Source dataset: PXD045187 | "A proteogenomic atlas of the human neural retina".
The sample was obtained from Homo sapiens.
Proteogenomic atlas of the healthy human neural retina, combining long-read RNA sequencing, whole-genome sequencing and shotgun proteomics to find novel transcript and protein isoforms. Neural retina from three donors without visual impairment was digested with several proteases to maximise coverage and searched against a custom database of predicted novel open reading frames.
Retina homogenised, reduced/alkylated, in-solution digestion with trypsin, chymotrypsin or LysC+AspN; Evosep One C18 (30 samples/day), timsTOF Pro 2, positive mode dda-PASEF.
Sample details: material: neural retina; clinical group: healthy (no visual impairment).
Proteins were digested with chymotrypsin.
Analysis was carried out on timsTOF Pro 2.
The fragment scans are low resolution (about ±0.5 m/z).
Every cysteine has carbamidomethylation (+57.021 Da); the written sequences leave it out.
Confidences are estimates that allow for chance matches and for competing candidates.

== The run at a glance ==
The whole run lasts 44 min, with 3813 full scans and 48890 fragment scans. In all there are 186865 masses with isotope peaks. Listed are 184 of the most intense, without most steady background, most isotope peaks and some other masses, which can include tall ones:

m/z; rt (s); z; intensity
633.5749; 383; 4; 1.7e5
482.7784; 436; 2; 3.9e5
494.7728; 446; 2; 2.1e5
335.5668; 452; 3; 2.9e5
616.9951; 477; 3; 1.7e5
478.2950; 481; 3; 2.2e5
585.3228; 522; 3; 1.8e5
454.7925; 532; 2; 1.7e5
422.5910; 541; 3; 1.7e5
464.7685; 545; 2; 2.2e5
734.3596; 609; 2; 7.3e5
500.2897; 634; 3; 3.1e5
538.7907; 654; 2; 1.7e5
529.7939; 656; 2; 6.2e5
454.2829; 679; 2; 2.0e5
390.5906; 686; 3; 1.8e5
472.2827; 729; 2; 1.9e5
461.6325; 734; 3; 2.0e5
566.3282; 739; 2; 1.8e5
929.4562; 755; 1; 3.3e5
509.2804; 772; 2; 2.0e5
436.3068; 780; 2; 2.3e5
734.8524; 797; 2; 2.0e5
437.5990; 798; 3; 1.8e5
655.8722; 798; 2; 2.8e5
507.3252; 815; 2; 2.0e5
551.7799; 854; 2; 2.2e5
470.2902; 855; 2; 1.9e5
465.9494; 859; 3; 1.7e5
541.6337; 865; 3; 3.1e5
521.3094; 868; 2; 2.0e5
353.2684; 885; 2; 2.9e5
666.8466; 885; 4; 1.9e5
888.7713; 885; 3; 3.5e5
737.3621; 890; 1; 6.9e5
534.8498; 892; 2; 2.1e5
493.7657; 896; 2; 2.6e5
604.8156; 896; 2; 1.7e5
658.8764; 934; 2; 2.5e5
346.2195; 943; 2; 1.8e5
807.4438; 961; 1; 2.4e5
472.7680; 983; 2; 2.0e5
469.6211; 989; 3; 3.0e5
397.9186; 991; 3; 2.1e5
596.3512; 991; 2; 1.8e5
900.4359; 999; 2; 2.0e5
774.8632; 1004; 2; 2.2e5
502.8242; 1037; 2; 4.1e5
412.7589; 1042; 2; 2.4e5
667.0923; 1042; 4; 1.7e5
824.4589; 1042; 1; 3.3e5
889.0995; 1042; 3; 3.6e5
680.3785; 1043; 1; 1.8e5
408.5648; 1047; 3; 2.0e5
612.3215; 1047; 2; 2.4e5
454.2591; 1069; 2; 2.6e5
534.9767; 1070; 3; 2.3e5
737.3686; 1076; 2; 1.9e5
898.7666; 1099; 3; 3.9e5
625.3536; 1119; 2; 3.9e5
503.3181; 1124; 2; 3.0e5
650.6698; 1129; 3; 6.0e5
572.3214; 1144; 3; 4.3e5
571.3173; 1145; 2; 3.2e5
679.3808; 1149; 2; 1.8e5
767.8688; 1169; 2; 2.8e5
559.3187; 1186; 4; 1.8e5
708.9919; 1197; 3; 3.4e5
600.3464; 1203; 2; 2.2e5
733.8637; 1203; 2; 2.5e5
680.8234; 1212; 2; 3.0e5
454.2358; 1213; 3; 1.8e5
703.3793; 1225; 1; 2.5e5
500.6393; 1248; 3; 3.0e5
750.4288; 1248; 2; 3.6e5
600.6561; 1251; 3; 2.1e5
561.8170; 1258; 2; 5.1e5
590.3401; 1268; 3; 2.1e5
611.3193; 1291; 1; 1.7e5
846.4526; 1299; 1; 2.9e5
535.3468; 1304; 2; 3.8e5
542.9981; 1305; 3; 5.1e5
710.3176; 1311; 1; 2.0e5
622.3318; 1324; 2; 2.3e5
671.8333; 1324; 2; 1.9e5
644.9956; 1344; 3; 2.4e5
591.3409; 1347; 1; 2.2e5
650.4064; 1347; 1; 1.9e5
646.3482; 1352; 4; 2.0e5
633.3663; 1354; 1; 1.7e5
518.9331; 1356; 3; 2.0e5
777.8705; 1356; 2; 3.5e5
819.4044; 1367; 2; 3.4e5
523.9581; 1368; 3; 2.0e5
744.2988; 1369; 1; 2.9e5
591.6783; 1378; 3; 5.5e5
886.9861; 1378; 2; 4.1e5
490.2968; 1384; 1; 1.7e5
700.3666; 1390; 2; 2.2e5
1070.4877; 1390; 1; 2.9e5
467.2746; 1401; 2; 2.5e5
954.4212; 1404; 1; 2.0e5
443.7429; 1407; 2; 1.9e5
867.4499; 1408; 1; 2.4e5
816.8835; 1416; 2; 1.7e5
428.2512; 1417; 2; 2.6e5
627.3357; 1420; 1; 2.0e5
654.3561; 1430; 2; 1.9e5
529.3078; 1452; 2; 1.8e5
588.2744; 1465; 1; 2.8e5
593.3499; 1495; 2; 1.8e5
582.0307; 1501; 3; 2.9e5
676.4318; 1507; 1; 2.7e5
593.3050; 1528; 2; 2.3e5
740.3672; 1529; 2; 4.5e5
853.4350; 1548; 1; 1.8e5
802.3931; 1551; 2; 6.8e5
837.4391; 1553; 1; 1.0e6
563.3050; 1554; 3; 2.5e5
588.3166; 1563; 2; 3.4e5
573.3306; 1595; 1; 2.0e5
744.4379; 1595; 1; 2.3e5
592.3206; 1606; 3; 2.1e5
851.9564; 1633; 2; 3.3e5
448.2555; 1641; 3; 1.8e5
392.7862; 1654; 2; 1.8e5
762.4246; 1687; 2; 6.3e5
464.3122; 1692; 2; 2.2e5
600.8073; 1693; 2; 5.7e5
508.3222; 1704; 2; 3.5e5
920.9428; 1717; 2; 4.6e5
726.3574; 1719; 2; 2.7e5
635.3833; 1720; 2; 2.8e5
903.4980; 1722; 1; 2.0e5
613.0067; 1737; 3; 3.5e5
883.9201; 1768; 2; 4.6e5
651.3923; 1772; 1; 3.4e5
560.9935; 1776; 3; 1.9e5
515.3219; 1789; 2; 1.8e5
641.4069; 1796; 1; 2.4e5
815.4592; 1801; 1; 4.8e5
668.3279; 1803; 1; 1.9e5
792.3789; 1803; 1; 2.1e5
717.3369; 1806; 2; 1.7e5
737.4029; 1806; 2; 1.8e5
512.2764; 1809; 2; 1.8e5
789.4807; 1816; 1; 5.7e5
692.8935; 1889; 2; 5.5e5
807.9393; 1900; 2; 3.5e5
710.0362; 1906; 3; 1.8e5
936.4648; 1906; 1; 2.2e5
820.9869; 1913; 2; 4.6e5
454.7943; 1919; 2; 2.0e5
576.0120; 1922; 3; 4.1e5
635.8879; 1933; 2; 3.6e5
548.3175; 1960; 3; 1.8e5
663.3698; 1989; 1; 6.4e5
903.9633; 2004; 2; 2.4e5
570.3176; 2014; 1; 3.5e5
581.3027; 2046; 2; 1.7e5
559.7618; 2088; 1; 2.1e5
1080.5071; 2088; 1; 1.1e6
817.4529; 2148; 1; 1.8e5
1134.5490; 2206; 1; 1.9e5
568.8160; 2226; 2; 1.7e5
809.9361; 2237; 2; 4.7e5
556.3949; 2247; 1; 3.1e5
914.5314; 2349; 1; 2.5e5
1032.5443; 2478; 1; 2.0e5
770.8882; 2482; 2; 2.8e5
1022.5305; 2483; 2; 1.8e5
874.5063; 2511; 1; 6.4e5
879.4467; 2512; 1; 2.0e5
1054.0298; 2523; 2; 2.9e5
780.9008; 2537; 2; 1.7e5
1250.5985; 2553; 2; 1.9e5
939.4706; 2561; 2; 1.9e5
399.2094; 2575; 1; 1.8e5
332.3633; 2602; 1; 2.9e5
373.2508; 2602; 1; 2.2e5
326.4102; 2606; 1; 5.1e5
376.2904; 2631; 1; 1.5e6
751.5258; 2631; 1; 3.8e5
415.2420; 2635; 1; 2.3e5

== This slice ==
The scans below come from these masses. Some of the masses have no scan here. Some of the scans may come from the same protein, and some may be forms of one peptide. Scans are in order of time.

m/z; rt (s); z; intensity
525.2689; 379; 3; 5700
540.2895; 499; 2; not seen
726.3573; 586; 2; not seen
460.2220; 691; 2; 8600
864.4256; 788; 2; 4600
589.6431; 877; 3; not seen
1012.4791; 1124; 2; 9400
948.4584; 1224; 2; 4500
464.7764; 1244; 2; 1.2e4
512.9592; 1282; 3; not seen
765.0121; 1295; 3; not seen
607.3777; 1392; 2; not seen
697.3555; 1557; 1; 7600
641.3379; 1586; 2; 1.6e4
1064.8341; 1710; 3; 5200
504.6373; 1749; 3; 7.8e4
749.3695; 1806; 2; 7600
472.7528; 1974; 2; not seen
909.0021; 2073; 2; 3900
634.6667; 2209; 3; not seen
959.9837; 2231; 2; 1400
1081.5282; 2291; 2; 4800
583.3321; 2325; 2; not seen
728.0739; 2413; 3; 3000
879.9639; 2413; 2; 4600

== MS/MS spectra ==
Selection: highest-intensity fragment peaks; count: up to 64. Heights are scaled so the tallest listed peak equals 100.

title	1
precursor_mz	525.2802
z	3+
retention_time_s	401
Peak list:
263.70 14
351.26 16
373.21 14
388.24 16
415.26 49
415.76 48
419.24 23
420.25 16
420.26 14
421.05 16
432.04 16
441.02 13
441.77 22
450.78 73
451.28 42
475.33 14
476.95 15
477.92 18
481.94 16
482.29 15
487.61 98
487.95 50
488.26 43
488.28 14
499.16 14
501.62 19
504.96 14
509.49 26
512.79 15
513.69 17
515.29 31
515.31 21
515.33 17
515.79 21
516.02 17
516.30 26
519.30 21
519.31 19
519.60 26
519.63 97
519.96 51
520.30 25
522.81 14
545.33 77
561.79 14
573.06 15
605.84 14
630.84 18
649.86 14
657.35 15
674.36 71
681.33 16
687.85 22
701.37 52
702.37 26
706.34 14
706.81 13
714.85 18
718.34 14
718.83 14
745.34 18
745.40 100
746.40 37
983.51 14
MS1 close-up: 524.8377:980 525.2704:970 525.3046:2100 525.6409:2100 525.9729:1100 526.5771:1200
Top candidate: AKRESEKAEQERL, 99%
Assigned peaks: [(545.33, "y4"), (674.36, "y5"), (745.40, "y6"), (373.21, "y6^2+"), (687.85, "y11^2+"), (701.37, "b6"), (351.26, "b6^2+"), (415.26, "b7^2+"), (450.78, "b8^2+"), (515.29, "b9^2+"), (657.35, "y5-NH3"), (519.63, "p-H2O^3+"), (702.37, "b6 M+1"), (746.40, "y6 M+1")]

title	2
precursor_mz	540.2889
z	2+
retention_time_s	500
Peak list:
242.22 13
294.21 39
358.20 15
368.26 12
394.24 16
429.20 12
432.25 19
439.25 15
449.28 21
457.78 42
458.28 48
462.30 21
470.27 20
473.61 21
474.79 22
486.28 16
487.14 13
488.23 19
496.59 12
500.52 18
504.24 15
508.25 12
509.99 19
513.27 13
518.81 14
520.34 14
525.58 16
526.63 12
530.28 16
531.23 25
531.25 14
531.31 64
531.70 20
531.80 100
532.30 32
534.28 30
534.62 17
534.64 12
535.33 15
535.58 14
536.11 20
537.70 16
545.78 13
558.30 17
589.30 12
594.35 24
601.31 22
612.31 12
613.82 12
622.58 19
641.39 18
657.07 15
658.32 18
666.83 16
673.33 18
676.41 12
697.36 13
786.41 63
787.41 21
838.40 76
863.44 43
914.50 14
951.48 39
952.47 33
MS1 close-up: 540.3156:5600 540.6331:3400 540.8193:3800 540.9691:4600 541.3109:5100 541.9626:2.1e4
Top candidate: KIDEDGKKF, 99%
Assigned peaks: [(294.21, "y2"), (594.35, "y5"), (838.40, "y7"), (951.48, "y8"), (242.22, "b2"), (486.28, "b4"), (601.31, "b5"), (658.32, "b6"), (786.41, "b7"), (914.50, "b8"), (457.78, "b8^2+"), (462.30, "y4-NH3"), (531.31, "p-H2O^2+"), (787.41, "b7 M+1")]

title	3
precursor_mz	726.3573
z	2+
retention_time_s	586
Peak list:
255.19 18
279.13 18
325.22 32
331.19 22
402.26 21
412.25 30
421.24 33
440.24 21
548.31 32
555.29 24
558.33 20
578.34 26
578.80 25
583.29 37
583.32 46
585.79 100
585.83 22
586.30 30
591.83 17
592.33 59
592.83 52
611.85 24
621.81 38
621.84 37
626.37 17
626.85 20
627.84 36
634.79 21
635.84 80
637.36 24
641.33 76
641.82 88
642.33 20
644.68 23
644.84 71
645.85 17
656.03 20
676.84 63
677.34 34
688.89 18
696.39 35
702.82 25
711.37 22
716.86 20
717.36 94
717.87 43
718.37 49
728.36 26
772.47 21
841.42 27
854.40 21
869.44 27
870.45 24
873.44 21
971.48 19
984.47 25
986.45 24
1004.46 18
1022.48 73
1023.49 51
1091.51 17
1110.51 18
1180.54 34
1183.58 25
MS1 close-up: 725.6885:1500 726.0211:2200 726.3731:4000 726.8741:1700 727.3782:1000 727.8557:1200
Top candidate: VATASPARDDKASY, 99%
Assigned peaks: [(583.32, "y5"), (854.40, "y7"), (1022.48, "y9"), (555.29, "y10^2+"), (1180.54, "y11"), (641.33, "y12^2+"), (676.84, "y13^2+"), (869.44, "b9"), (984.47, "b10"), (1183.58, "b12"), (592.33, "b12^2+"), (635.84, "b13^2+"), (1004.46, "y9-H2O"), (1091.51, "y10-H2O"), (325.22, "b4-H2O"), (412.25, "b5-H2O"), (402.26, "a5"), (717.36, "p-H2O^2+"), (1023.49, "y9 M+1")]

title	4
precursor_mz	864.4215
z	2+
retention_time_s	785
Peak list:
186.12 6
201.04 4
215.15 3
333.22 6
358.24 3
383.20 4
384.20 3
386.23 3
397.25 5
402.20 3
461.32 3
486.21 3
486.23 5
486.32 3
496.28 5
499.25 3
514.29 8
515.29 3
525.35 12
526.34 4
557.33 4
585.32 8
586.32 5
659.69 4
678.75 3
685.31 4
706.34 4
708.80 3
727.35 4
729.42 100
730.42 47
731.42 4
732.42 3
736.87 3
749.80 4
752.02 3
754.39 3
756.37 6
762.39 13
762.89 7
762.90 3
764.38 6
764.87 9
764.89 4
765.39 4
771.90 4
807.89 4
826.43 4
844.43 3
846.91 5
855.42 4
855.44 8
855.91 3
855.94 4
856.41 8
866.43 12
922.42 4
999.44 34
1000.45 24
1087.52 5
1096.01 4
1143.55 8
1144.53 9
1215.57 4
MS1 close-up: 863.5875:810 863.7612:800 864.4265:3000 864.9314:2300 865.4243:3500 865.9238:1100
Top candidate: LSGGAGAAGGGGADPGNKKW, 99%
Assigned peaks: [(333.22, "y2"), (461.32, "y3"), (729.42, "y6"), (844.43, "y7"), (1143.55, "y12"), (764.38, "y18^2+"), (807.89, "y19^2+"), (201.04, "b2"), (386.23, "b5"), (514.29, "b7"), (585.32, "b8"), (756.37, "b11"), (999.44, "b14"), (762.39, "b19^2+"), (826.43, "y7-H2O"), (496.28, "b7-H2O"), (866.43, "b13-H2O"), (358.24, "a5"), (486.23, "a7"), (855.44, "p-H2O^2+"), (730.42, "y6 M+1"), (1000.45, "b14 M+1")]

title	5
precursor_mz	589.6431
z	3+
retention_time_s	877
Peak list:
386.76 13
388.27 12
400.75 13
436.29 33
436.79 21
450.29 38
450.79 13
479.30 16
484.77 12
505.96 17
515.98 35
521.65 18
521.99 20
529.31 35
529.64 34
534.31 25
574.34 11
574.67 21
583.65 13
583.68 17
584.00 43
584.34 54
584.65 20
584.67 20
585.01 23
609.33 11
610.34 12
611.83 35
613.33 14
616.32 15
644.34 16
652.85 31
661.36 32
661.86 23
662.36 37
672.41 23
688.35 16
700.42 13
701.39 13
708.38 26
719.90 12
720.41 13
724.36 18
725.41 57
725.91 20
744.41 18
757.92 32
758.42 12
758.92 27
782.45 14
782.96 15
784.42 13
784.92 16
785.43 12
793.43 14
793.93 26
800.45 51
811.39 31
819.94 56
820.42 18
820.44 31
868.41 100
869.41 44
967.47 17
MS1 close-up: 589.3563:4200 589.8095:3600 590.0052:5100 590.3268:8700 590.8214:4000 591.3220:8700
Top candidate: KGCKVVGAVGSDEKVAY, 99%
Assigned peaks: [(609.33, "y5"), (724.36, "y6"), (811.39, "y7"), (868.41, "y8"), (967.47, "y9"), (819.94, "y16^2+"), (672.41, "b6"), (800.45, "b8"), (400.75, "b8^2+"), (450.29, "b9^2+"), (708.38, "b14^2+"), (757.92, "b15^2+"), (529.64, "b16^3+"), (644.34, "b13^2+ or a6"), (793.43, "b16^2+ or y7-H2O"), (584.00, "p-H2O^3+"), (869.41, "y8 M+1")]

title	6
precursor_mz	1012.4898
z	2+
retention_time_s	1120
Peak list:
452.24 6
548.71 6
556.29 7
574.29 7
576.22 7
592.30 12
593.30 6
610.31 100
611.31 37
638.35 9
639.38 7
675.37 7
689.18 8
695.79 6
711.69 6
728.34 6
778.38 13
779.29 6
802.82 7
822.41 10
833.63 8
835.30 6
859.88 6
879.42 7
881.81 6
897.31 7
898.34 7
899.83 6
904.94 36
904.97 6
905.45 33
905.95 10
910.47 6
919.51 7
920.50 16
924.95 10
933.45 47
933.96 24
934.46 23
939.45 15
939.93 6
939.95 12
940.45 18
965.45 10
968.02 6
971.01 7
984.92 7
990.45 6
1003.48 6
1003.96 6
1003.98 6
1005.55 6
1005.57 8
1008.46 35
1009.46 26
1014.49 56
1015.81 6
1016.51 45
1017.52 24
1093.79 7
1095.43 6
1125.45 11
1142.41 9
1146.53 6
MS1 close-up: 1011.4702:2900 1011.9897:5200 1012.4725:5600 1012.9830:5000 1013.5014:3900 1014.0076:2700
Top candidate: SAGPPAEPATEPPPSPGHSLQ, 99%
Assigned peaks: [(638.35, "y6"), (822.41, "y8"), (919.51, "y9"), (1016.51, "y10"), (904.94, "y18^2+"), (933.45, "y19^2+"), (610.31, "b7"), (778.38, "b9"), (879.42, "b10"), (1008.46, "b11"), (939.45, "b20^2+"), (592.30, "b7-H2O"), (990.45, "b11-H2O"), (1003.48, "p-H2O^2+"), (611.31, "b7 M+1"), (779.29, "b9 M+1"), (1009.46, "b11 M+1"), (1017.52, "y10 M+1")]

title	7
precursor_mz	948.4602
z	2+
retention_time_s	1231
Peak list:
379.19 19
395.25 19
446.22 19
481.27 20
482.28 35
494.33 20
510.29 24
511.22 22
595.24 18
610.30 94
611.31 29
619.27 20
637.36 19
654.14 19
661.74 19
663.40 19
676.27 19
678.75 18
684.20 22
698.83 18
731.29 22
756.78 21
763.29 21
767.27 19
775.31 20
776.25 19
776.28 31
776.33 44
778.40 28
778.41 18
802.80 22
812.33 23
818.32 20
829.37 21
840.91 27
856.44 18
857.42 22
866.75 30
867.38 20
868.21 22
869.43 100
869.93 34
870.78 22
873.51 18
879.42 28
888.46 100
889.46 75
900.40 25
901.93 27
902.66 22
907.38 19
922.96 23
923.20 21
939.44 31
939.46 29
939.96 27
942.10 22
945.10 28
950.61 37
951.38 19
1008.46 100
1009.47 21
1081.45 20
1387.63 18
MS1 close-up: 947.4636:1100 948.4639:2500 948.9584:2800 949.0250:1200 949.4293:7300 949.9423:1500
Relative to scan 6, the neutral mass is about 128.06 Da lighter. The peaks in common include that scan's b7, b9, b10 and b11. Moved by the same mass, divided by the ion's charge: that scan's y6 to 510.29 (y5 here), y10 to 888.46 (y9 here), y18^2+ to 840.91 (y17^2+ here), y19^2+ to 869.43 (y18^2+ here).
Top candidate: SAGPPAEPATEPPPSPGHSL, 90%
Assigned peaks: [(510.29, "y5"), (888.46, "y9"), (840.91, "y17^2+"), (869.43, "y18^2+"), (481.27, "b6"), (610.30, "b7"), (778.40, "b9"), (879.42, "b10"), (1008.46, "b11"), (395.25, "y4-H2O"), (939.44, "p-H2O^2+"), (611.31, "b7 M+1"), (1009.47, "b11 M+1")]

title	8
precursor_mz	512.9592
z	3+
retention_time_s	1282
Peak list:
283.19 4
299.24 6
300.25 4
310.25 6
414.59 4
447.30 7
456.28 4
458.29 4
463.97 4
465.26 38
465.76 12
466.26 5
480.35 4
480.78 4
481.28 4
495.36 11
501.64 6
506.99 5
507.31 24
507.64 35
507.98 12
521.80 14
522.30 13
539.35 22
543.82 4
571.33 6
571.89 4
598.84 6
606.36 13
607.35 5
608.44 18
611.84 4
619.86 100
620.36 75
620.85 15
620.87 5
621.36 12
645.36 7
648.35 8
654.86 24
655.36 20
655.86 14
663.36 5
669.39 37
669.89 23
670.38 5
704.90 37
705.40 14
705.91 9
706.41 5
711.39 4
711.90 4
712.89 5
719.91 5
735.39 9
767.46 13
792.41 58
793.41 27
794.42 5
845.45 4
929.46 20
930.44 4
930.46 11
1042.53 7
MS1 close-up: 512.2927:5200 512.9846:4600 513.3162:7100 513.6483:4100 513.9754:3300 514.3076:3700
Top candidate: KAVPVLHGEGNRLF, 99%
Assigned peaks: [(606.36, "y5"), (735.39, "y6"), (792.41, "y7"), (929.46, "y8"), (465.26, "y8^2+"), (1042.53, "y9"), (521.80, "y9^2+"), (571.33, "y10^2+"), (619.86, "y11^2+"), (669.39, "y12^2+"), (704.90, "y13^2+"), (299.24, "b3"), (495.36, "b5"), (608.44, "b6"), (507.31, "p-H2O^3+"), (607.35, "y5 M+1"), (793.41, "y7 M+1"), (930.44, "y8 M+1")]

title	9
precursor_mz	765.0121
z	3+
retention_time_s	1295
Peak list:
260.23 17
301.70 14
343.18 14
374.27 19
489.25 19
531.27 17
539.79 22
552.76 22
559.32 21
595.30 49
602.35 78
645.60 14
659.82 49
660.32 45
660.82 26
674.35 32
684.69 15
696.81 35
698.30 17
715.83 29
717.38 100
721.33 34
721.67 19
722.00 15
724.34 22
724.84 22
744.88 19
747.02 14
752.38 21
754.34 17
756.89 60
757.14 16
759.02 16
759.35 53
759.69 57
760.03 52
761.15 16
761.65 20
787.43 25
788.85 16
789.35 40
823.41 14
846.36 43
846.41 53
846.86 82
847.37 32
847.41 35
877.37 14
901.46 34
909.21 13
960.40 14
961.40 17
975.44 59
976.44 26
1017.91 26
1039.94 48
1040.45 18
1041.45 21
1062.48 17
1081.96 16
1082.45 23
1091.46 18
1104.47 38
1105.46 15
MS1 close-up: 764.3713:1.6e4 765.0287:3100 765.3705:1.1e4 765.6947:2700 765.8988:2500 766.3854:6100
Top candidate: ITSKEDLNCQEEEDPMNKL, 99%
Assigned peaks: [(260.23, "y2"), (374.27, "y3"), (602.35, "y5"), (301.70, "y5^2+"), (717.38, "y6"), (846.41, "y7"), (975.44, "y8"), (1104.47, "y9"), (552.76, "y9^2+"), (696.81, "y11^2+"), (1039.94, "y17^2+"), (559.32, "b5"), (674.35, "b6"), (787.43, "b7"), (901.46, "b8"), (595.30, "b10^2+"), (659.82, "b11^2+"), (724.34, "b12^2+"), (788.85, "b13^2+"), (960.40, "b16^2+"), (1017.91, "b17^2+"), (531.27, "b9^2+ or a5"), (759.35, "p-H2O^3+"), (976.44, "y8 M+1"), (1105.46, "y9 M+1")]

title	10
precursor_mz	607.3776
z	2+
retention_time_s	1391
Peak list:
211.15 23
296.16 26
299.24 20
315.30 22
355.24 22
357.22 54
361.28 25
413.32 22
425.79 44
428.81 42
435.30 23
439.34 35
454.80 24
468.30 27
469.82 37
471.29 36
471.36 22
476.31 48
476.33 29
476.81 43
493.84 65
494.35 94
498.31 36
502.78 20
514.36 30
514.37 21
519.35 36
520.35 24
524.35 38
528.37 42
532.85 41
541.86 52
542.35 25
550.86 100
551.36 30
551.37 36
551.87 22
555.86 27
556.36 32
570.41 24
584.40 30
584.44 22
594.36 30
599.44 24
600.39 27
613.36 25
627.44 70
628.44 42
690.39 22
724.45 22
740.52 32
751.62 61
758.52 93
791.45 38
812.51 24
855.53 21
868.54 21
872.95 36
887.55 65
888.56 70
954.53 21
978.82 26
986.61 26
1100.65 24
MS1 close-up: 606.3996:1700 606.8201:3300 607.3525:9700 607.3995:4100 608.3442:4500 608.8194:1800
Top candidate: LNVEGVKKTIL, 99%
Assigned peaks: [(758.52, "y7"), (887.55, "y8"), (986.61, "y9"), (493.84, "y9^2+"), (1100.65, "y10"), (550.86, "y10^2+"), (740.52, "b7"), (868.54, "b8"), (211.15, "b2-NH3"), (594.36, "b6-H2O"), (299.24, "a3"), (584.40, "y5-H2O or a6")]

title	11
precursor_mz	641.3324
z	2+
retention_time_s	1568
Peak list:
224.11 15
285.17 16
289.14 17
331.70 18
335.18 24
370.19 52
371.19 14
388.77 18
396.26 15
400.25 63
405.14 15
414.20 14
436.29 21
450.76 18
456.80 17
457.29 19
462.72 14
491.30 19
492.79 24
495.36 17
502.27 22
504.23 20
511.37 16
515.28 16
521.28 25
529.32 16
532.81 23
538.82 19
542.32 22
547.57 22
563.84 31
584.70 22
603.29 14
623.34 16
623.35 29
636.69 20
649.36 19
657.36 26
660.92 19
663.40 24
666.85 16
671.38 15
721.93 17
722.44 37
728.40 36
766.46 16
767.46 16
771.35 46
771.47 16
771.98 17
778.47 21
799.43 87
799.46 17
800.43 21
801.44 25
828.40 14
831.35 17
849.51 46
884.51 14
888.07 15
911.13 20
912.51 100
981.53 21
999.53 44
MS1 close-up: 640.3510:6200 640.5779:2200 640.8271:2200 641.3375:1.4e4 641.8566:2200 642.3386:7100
Top candidate: GRIAICGAISTY, 99%
Assigned peaks: [(370.19, "y3"), (771.35, "y7"), (884.51, "y8"), (511.37, "b5"), (671.38, "b6"), (728.40, "b7"), (799.43, "b8"), (400.25, "b8^2+"), (912.51, "b9"), (999.53, "b10"), (981.53, "b10-H2O"), (371.19, "y3 M+1")]

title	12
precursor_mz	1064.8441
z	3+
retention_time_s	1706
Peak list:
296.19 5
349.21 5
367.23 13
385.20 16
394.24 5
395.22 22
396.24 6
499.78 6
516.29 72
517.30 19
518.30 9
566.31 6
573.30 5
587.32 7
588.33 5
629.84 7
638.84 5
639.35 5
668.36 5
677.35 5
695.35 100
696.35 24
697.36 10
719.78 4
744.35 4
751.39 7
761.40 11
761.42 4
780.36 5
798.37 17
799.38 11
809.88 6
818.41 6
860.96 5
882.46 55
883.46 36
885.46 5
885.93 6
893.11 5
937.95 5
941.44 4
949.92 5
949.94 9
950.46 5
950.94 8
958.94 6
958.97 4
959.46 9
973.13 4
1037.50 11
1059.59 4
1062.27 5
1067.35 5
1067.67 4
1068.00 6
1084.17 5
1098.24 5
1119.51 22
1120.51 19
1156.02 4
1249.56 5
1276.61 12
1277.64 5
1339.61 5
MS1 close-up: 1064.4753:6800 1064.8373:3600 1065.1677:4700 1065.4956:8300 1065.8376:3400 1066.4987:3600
Top candidate: ATQPPAEPPTEPPAQSSTEPPAEPPTAPSAEL, 60%
Assigned peaks: [(516.29, "y5"), (587.32, "y6"), (882.46, "y9"), (1276.61, "y13"), (566.31, "b6"), (695.35, "b7"), (1119.51, "b11"), (958.94, "b19^2+"), (1156.02, "b23^2+"), (677.35, "b7-H2O"), (885.46, "b18-H2O^2+"), (949.94, "b19-H2O^2+"), (517.30, "y5 M+1"), (696.35, "b7 M+1"), (883.46, "y9 M+1"), (1120.51, "b11 M+1"), (1277.64, "y13 M+1")]

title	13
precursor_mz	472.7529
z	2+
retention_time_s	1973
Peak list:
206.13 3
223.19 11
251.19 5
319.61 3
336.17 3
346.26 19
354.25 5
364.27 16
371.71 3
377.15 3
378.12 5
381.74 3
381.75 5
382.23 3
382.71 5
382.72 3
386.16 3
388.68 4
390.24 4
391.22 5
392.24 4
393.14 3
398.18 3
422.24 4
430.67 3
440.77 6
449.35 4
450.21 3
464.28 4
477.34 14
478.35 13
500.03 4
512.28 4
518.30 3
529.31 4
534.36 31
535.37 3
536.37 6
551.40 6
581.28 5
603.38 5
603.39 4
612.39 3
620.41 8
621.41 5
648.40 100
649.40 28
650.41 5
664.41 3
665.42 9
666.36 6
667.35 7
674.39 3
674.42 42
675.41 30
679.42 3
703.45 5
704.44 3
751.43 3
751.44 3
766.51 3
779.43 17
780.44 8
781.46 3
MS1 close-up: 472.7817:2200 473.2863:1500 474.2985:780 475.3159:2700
Top candidate: HIIIGNMF, 99%
Assigned peaks: [(581.28, "y5"), (251.19, "b2"), (364.27, "b3"), (477.34, "b4"), (534.36, "b5"), (648.40, "b6"), (779.43, "b7"), (346.26, "b3-H2O"), (223.19, "a2"), (336.17, "a3"), (620.41, "a6"), (535.37, "b5 M+1"), (649.40, "b6 M+1"), (780.44, "b7 M+1")]

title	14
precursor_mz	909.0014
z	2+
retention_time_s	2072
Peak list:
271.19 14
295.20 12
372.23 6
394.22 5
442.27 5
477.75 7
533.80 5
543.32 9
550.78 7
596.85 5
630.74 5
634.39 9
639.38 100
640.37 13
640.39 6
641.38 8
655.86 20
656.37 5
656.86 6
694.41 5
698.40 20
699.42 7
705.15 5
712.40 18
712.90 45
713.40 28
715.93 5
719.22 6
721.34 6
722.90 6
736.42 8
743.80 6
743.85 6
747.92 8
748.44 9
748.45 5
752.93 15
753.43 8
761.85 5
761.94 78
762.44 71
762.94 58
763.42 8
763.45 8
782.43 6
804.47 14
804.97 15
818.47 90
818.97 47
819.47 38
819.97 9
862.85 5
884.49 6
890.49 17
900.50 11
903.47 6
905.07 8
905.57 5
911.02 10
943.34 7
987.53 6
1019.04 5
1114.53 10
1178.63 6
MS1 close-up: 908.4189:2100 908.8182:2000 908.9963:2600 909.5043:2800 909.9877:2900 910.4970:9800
Top candidate: NRTGPLPPGPPPEIVIY, 99%
Assigned peaks: [(295.20, "y2"), (394.22, "y3"), (1178.63, "y11"), (271.19, "b2"), (372.23, "b3"), (639.38, "b6"), (736.42, "b7"), (890.49, "b9"), (987.53, "b10"), (655.86, "b13^2+"), (712.40, "b14^2+"), (761.94, "b15^2+"), (818.47, "b16^2+"), (640.37, "b6 M+1")]

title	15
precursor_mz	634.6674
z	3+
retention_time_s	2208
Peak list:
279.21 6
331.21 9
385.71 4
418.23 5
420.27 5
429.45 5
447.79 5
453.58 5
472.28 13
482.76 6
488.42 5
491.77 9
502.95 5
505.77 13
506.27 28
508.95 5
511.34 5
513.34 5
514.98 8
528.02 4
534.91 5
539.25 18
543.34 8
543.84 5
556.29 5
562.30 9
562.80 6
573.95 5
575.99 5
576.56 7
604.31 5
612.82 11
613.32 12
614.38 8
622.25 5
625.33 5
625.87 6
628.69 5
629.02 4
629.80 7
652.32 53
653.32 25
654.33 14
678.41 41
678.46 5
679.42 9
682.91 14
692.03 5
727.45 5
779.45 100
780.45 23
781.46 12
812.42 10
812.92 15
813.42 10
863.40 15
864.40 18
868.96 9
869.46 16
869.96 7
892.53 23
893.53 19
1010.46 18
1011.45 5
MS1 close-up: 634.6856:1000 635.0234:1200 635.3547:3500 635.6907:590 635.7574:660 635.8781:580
Top candidate: HGGTGELPNFITGSRVIF, 90%
Assigned peaks: [(279.21, "y2"), (678.41, "y6"), (779.45, "y7"), (892.53, "y8"), (625.87, "y11^2+"), (539.25, "b6"), (652.32, "b7"), (863.40, "b9"), (1010.46, "b10"), (505.77, "b10^2+"), (562.30, "b11^2+"), (612.82, "b12^2+"), (812.42, "b16^2+"), (868.96, "b17^2+"), (653.32, "b7 M+1"), (780.45, "y7 M+1"), (1011.45, "b10 M+1")]

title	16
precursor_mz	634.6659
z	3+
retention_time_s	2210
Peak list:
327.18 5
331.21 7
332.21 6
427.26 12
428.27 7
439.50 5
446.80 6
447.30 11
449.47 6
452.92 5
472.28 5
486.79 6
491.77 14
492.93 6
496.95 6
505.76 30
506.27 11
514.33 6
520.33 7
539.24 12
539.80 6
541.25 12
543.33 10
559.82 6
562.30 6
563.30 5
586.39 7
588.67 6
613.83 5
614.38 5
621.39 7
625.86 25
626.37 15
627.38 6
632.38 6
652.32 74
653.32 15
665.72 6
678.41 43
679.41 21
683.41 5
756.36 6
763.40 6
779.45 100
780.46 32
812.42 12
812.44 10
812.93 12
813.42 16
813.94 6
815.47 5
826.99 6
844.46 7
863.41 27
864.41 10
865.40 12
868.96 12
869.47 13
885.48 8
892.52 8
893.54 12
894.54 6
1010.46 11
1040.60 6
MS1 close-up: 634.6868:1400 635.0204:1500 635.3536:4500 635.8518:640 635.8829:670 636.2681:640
The same precursor as scan 15 and at about the same time. The peaks in common include scan 15's b10^2+, b11^2+, b16^2+, b17^2+, y6, y7, y8 and y11^2+.
Top candidate: HGGTGELPNFITGSRVIF, 99%
Assigned peaks: [(621.39, "y5"), (678.41, "y6"), (779.45, "y7"), (892.52, "y8"), (446.80, "y8^2+"), (520.33, "y9^2+"), (625.86, "y11^2+"), (539.24, "b6"), (652.32, "b7"), (863.41, "b9"), (1010.46, "b10"), (505.76, "b10^2+"), (562.30, "b11^2+"), (812.42, "b16^2+"), (868.96, "b17^2+"), (653.32, "b7 M+1"), (679.41, "y6 M+1"), (780.46, "y7 M+1"), (864.41, "b9 M+1")]

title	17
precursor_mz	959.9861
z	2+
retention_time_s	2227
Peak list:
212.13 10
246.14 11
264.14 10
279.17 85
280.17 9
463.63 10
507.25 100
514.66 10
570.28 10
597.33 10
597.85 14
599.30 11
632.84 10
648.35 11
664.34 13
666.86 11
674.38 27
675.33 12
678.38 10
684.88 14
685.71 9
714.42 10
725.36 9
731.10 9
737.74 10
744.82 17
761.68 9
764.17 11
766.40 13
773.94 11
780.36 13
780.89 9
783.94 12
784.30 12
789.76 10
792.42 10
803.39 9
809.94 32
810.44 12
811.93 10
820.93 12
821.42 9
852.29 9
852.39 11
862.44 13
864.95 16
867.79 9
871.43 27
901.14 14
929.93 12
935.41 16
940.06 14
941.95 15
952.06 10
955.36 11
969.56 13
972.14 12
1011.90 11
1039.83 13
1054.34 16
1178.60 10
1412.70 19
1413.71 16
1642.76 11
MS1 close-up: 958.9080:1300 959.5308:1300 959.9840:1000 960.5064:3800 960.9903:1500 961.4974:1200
Top candidate: FLDAPAVRVTGADVPMPY, 75% / LIDNNDVSIFGDTILVNG, 10%
Assigned peaks (best match): [(279.17, "y2"), (507.25, "y4"), (792.42, "y7"), (714.42, "b7"), (969.56, "b9"), (1412.70, "b14"), (597.33, "b6-H2O"), (852.39, "b8-H2O"), (820.93, "b16^2+ or y16-H2O^2+"), (1413.71, "b14 M+1")]

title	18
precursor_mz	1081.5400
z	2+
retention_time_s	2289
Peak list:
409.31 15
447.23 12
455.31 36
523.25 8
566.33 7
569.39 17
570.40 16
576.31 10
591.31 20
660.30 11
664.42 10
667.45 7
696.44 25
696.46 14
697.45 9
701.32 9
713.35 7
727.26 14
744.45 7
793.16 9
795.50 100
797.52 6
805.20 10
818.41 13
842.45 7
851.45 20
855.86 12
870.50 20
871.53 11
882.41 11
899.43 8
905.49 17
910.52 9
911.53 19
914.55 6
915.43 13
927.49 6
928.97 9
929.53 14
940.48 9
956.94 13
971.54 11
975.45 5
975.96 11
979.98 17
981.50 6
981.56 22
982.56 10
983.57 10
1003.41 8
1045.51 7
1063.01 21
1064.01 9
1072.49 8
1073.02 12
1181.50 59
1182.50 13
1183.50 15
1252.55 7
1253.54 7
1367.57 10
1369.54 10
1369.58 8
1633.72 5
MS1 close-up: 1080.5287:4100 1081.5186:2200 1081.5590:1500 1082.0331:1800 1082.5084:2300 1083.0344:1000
Top candidate: VIELLQVDAPSDYQRETW, 99%
Assigned peaks: [(591.31, "y4"), (882.41, "y6"), (1181.50, "y9"), (1252.55, "y10"), (1367.57, "y11"), (975.96, "y16^2+"), (455.31, "b4"), (696.44, "b6"), (795.50, "b7"), (910.52, "b8"), (981.56, "b9"), (928.97, "b16^2+"), (701.32, "y5-H2O"), (1072.49, "p-H2O^2+"), (982.56, "b9 M+1"), (1182.50, "y9 M+1"), (1253.54, "y10 M+1")]

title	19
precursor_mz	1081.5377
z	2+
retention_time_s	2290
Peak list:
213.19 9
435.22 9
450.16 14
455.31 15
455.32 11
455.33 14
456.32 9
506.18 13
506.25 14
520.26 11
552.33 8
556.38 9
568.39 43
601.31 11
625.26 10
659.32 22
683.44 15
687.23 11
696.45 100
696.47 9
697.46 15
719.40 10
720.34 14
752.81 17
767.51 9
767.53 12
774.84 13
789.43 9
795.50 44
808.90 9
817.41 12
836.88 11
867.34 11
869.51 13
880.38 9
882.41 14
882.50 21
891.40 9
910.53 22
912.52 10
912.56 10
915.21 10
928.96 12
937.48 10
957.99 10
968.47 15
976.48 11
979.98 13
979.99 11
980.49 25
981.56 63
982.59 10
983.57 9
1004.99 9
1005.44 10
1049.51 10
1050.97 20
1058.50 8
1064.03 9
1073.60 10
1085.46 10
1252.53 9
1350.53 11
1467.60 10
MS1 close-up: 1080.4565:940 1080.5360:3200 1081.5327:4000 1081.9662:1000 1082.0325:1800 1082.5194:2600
Same precursor as scan 18 and at about the same time. Recurring here: scan 18's b4, b6, b7, b8, b9, y6 and y10.
Top candidate: VIELLQVDAPSDYQRETW, 99%
Assigned peaks: [(435.22, "y3"), (719.40, "y5"), (882.41, "y6"), (1252.53, "y10"), (213.19, "b2"), (455.31, "b4"), (568.39, "b5"), (696.45, "b6"), (795.50, "b7"), (910.53, "b8"), (981.56, "b9"), (1350.53, "y11-NH3"), (767.53, "a7"), (982.59, "b9 M+1")]

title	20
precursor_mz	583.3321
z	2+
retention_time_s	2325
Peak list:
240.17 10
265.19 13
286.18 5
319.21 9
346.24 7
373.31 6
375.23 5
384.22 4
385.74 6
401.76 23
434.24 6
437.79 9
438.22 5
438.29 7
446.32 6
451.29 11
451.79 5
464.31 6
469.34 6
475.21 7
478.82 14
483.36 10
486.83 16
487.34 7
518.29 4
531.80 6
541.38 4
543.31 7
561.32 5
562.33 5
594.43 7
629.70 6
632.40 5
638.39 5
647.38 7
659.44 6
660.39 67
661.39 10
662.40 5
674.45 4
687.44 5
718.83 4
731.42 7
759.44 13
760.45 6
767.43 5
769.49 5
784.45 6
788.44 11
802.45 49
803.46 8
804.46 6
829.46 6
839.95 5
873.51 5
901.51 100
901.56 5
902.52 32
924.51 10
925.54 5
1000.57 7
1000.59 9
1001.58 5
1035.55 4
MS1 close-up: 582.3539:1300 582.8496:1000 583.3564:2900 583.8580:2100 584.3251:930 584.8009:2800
Top candidate: LQKLGFDVVF, 99%
Assigned peaks: [(265.19, "y2"), (924.51, "y8"), (483.36, "b4"), (687.44, "b6"), (802.45, "b7"), (401.76, "b7^2+"), (901.51, "b8"), (451.29, "b8^2+"), (1000.59, "b9"), (346.24, "y3-H2O"), (1035.55, "y9-NH3"), (784.45, "b7-H2O"), (659.44, "a6"), (873.51, "a8"), (803.46, "b7 M+1"), (925.54, "y8 M+1"), (1001.58, "b9 M+1")]

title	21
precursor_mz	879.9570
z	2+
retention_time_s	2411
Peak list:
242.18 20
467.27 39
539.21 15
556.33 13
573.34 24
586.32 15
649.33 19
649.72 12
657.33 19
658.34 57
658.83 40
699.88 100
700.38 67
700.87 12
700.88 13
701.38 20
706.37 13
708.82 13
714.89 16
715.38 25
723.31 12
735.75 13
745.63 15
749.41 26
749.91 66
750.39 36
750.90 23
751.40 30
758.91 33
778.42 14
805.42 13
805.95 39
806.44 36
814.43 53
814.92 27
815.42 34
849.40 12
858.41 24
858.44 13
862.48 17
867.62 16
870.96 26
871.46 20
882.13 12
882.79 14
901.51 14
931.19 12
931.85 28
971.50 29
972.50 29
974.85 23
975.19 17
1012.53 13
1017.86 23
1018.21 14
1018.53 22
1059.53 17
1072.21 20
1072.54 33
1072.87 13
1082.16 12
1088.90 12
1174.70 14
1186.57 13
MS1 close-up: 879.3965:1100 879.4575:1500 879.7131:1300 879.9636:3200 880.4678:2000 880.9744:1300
Top candidate: TGVKELDDISQEIAQL, 99%
Assigned peaks: [(573.34, "y5"), (901.51, "y8"), (858.41, "b8"), (971.50, "b9"), (1186.57, "b11"), (658.34, "b12^2+"), (750.39, "b14^2+"), (814.43, "b15^2+"), (242.18, "y2-H2O"), (556.33, "y5-NH3"), (715.38, "a7"), (870.96, "p-H2O^2+")]

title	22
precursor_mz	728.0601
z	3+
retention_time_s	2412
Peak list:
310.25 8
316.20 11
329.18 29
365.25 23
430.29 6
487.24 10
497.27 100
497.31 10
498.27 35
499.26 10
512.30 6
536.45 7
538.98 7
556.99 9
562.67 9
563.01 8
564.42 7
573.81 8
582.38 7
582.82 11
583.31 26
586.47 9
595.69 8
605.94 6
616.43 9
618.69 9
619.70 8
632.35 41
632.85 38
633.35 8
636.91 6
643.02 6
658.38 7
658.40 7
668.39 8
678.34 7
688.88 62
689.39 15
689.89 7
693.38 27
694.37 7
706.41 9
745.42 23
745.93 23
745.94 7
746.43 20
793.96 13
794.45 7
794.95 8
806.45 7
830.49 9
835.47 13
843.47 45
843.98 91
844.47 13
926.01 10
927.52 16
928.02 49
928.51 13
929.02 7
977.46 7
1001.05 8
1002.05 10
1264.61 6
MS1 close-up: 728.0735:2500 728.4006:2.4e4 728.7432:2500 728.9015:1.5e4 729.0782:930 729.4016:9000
Top candidate: FGSKSGRTSKKIVITDCGQL, 80%
Assigned peaks: [(693.38, "y6"), (806.45, "y7"), (564.42, "b6"), (583.31, "b11^2+"), (688.88, "b13^2+"), (745.93, "b14^2+"), (497.27, "b14^3+"), (573.81, "y10^2+ or b11-H2O^2+"), (694.37, "y6 M+1")]

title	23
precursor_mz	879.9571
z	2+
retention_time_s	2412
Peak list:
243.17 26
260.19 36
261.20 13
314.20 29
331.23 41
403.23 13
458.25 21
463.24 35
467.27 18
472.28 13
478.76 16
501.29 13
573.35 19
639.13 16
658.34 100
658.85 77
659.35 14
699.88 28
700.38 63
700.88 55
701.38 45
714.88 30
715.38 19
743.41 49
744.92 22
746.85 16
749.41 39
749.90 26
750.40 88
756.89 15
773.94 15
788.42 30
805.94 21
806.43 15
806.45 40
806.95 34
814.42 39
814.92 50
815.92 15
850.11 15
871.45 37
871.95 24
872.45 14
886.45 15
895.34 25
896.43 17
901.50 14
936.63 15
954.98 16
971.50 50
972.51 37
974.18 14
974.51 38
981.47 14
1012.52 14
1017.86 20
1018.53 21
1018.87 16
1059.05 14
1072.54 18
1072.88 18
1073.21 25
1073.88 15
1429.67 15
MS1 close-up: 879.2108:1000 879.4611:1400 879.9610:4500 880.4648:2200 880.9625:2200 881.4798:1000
Same precursor as scan 21 and at about the same time. Recurring here: that scan's b9, b12^2+, b14^2+, b15^2+, y5 and y8.
Top candidate: TGVKELDDISQEIAQL, 99%
Assigned peaks: [(260.19, "y2"), (331.23, "y3"), (573.35, "y5"), (788.42, "y7"), (901.50, "y8"), (743.41, "b7"), (971.50, "b9"), (658.34, "b12^2+"), (714.88, "b13^2+"), (750.40, "b14^2+"), (814.42, "b15^2+"), (243.17, "y2-NH3"), (314.20, "y3-NH3"), (715.38, "a7"), (871.45, "p-H2O^2+"), (972.51, "b9 M+1")]

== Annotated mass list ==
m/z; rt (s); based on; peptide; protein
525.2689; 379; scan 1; AKRESEKAEQERL; EPS15L1
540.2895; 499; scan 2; KIDEDGKKF; EIF3G
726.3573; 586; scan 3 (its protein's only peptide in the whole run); VATASPARDDKASY; NIT2 (rests on one peptide)
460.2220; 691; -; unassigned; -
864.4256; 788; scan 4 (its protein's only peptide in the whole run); LSGGAGAAGGGGADPGNKKW; YY1 (rests on one peptide)
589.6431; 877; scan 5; KGCKVVGAVGSDEKVAY; PTGR1
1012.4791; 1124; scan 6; SAGPPAEPATEPPPSPGHSLQ; AIPL1
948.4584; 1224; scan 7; SAGPPAEPATEPPPSPGHSL; AIPL1
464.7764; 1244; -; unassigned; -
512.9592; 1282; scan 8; KAVPVLHGEGNRLF; AIPL1
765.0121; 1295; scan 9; ITSKEDLNCQEEEDPMNKL; EIF3G
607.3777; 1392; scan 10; LNVEGVKKTIL; AIPL1
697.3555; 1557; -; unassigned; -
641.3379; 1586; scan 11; GRIAICGAISTY; PTGR1
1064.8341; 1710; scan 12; ATQPPAEPPTEPPAQSSTEPPAEPPTAPSAEL (uncertain); AIPL1, if the peptide is right
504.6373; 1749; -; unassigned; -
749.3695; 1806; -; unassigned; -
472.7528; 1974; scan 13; HIIIGNMF; AIPL1
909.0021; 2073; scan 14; NRTGPLPPGPPPEIVIY; PTGR1
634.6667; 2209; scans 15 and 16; HGGTGELPNFITGSRVIF; AIPL1
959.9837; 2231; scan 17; FLDAPAVRVTGADVPMPY (uncertain); PDHB, if the peptide is right
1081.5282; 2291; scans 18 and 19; VIELLQVDAPSDYQRETW; AIPL1
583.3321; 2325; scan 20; LQKLGFDVVF; PTGR1
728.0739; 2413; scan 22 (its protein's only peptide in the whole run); FGSKSGRTSKKIVITDCGQL (uncertain); PPIF, if the peptide is right (rests on one peptide)
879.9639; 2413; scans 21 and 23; TGVKELDDISQEIAQL; EPS15L1 (or a close relative)

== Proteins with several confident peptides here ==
- Scans 1, 21 and 23: 2 peptides of Isoform 2 of Epidermal growth factor receptor substrate 15-like 1 (EPS15L1, Q9UBC2-2). These scans cover residues 381-396 and 873-885 of its 910 residues. 1 of the peptides could also come from a close relative.
- Scans 2 and 9: 2 peptides of Eukaryotic translation initiation factor 3 subunit G (EIF3G, O75821). These scans cover residues 71-79 and 131-149 of its 320 residues.
- Scans 5, 11, 14 and 20: 4 peptides of Prostaglandin reductase 1 (PTGR1, Q14914). These scans cover residues 165-191 and 234-262 of its 329 residues.
- Scans 6, 7, 8, 10, 13, 15, 16, 18 and 19: 7 peptides of Aryl-hydrocarbon-interacting protein-like 1 (AIPL1, Q9NZN9). These scans cover residues 7-35, 60-67, 150-167, 176-189 and 363-383 of its 384 residues. Scan 12 may belong here too.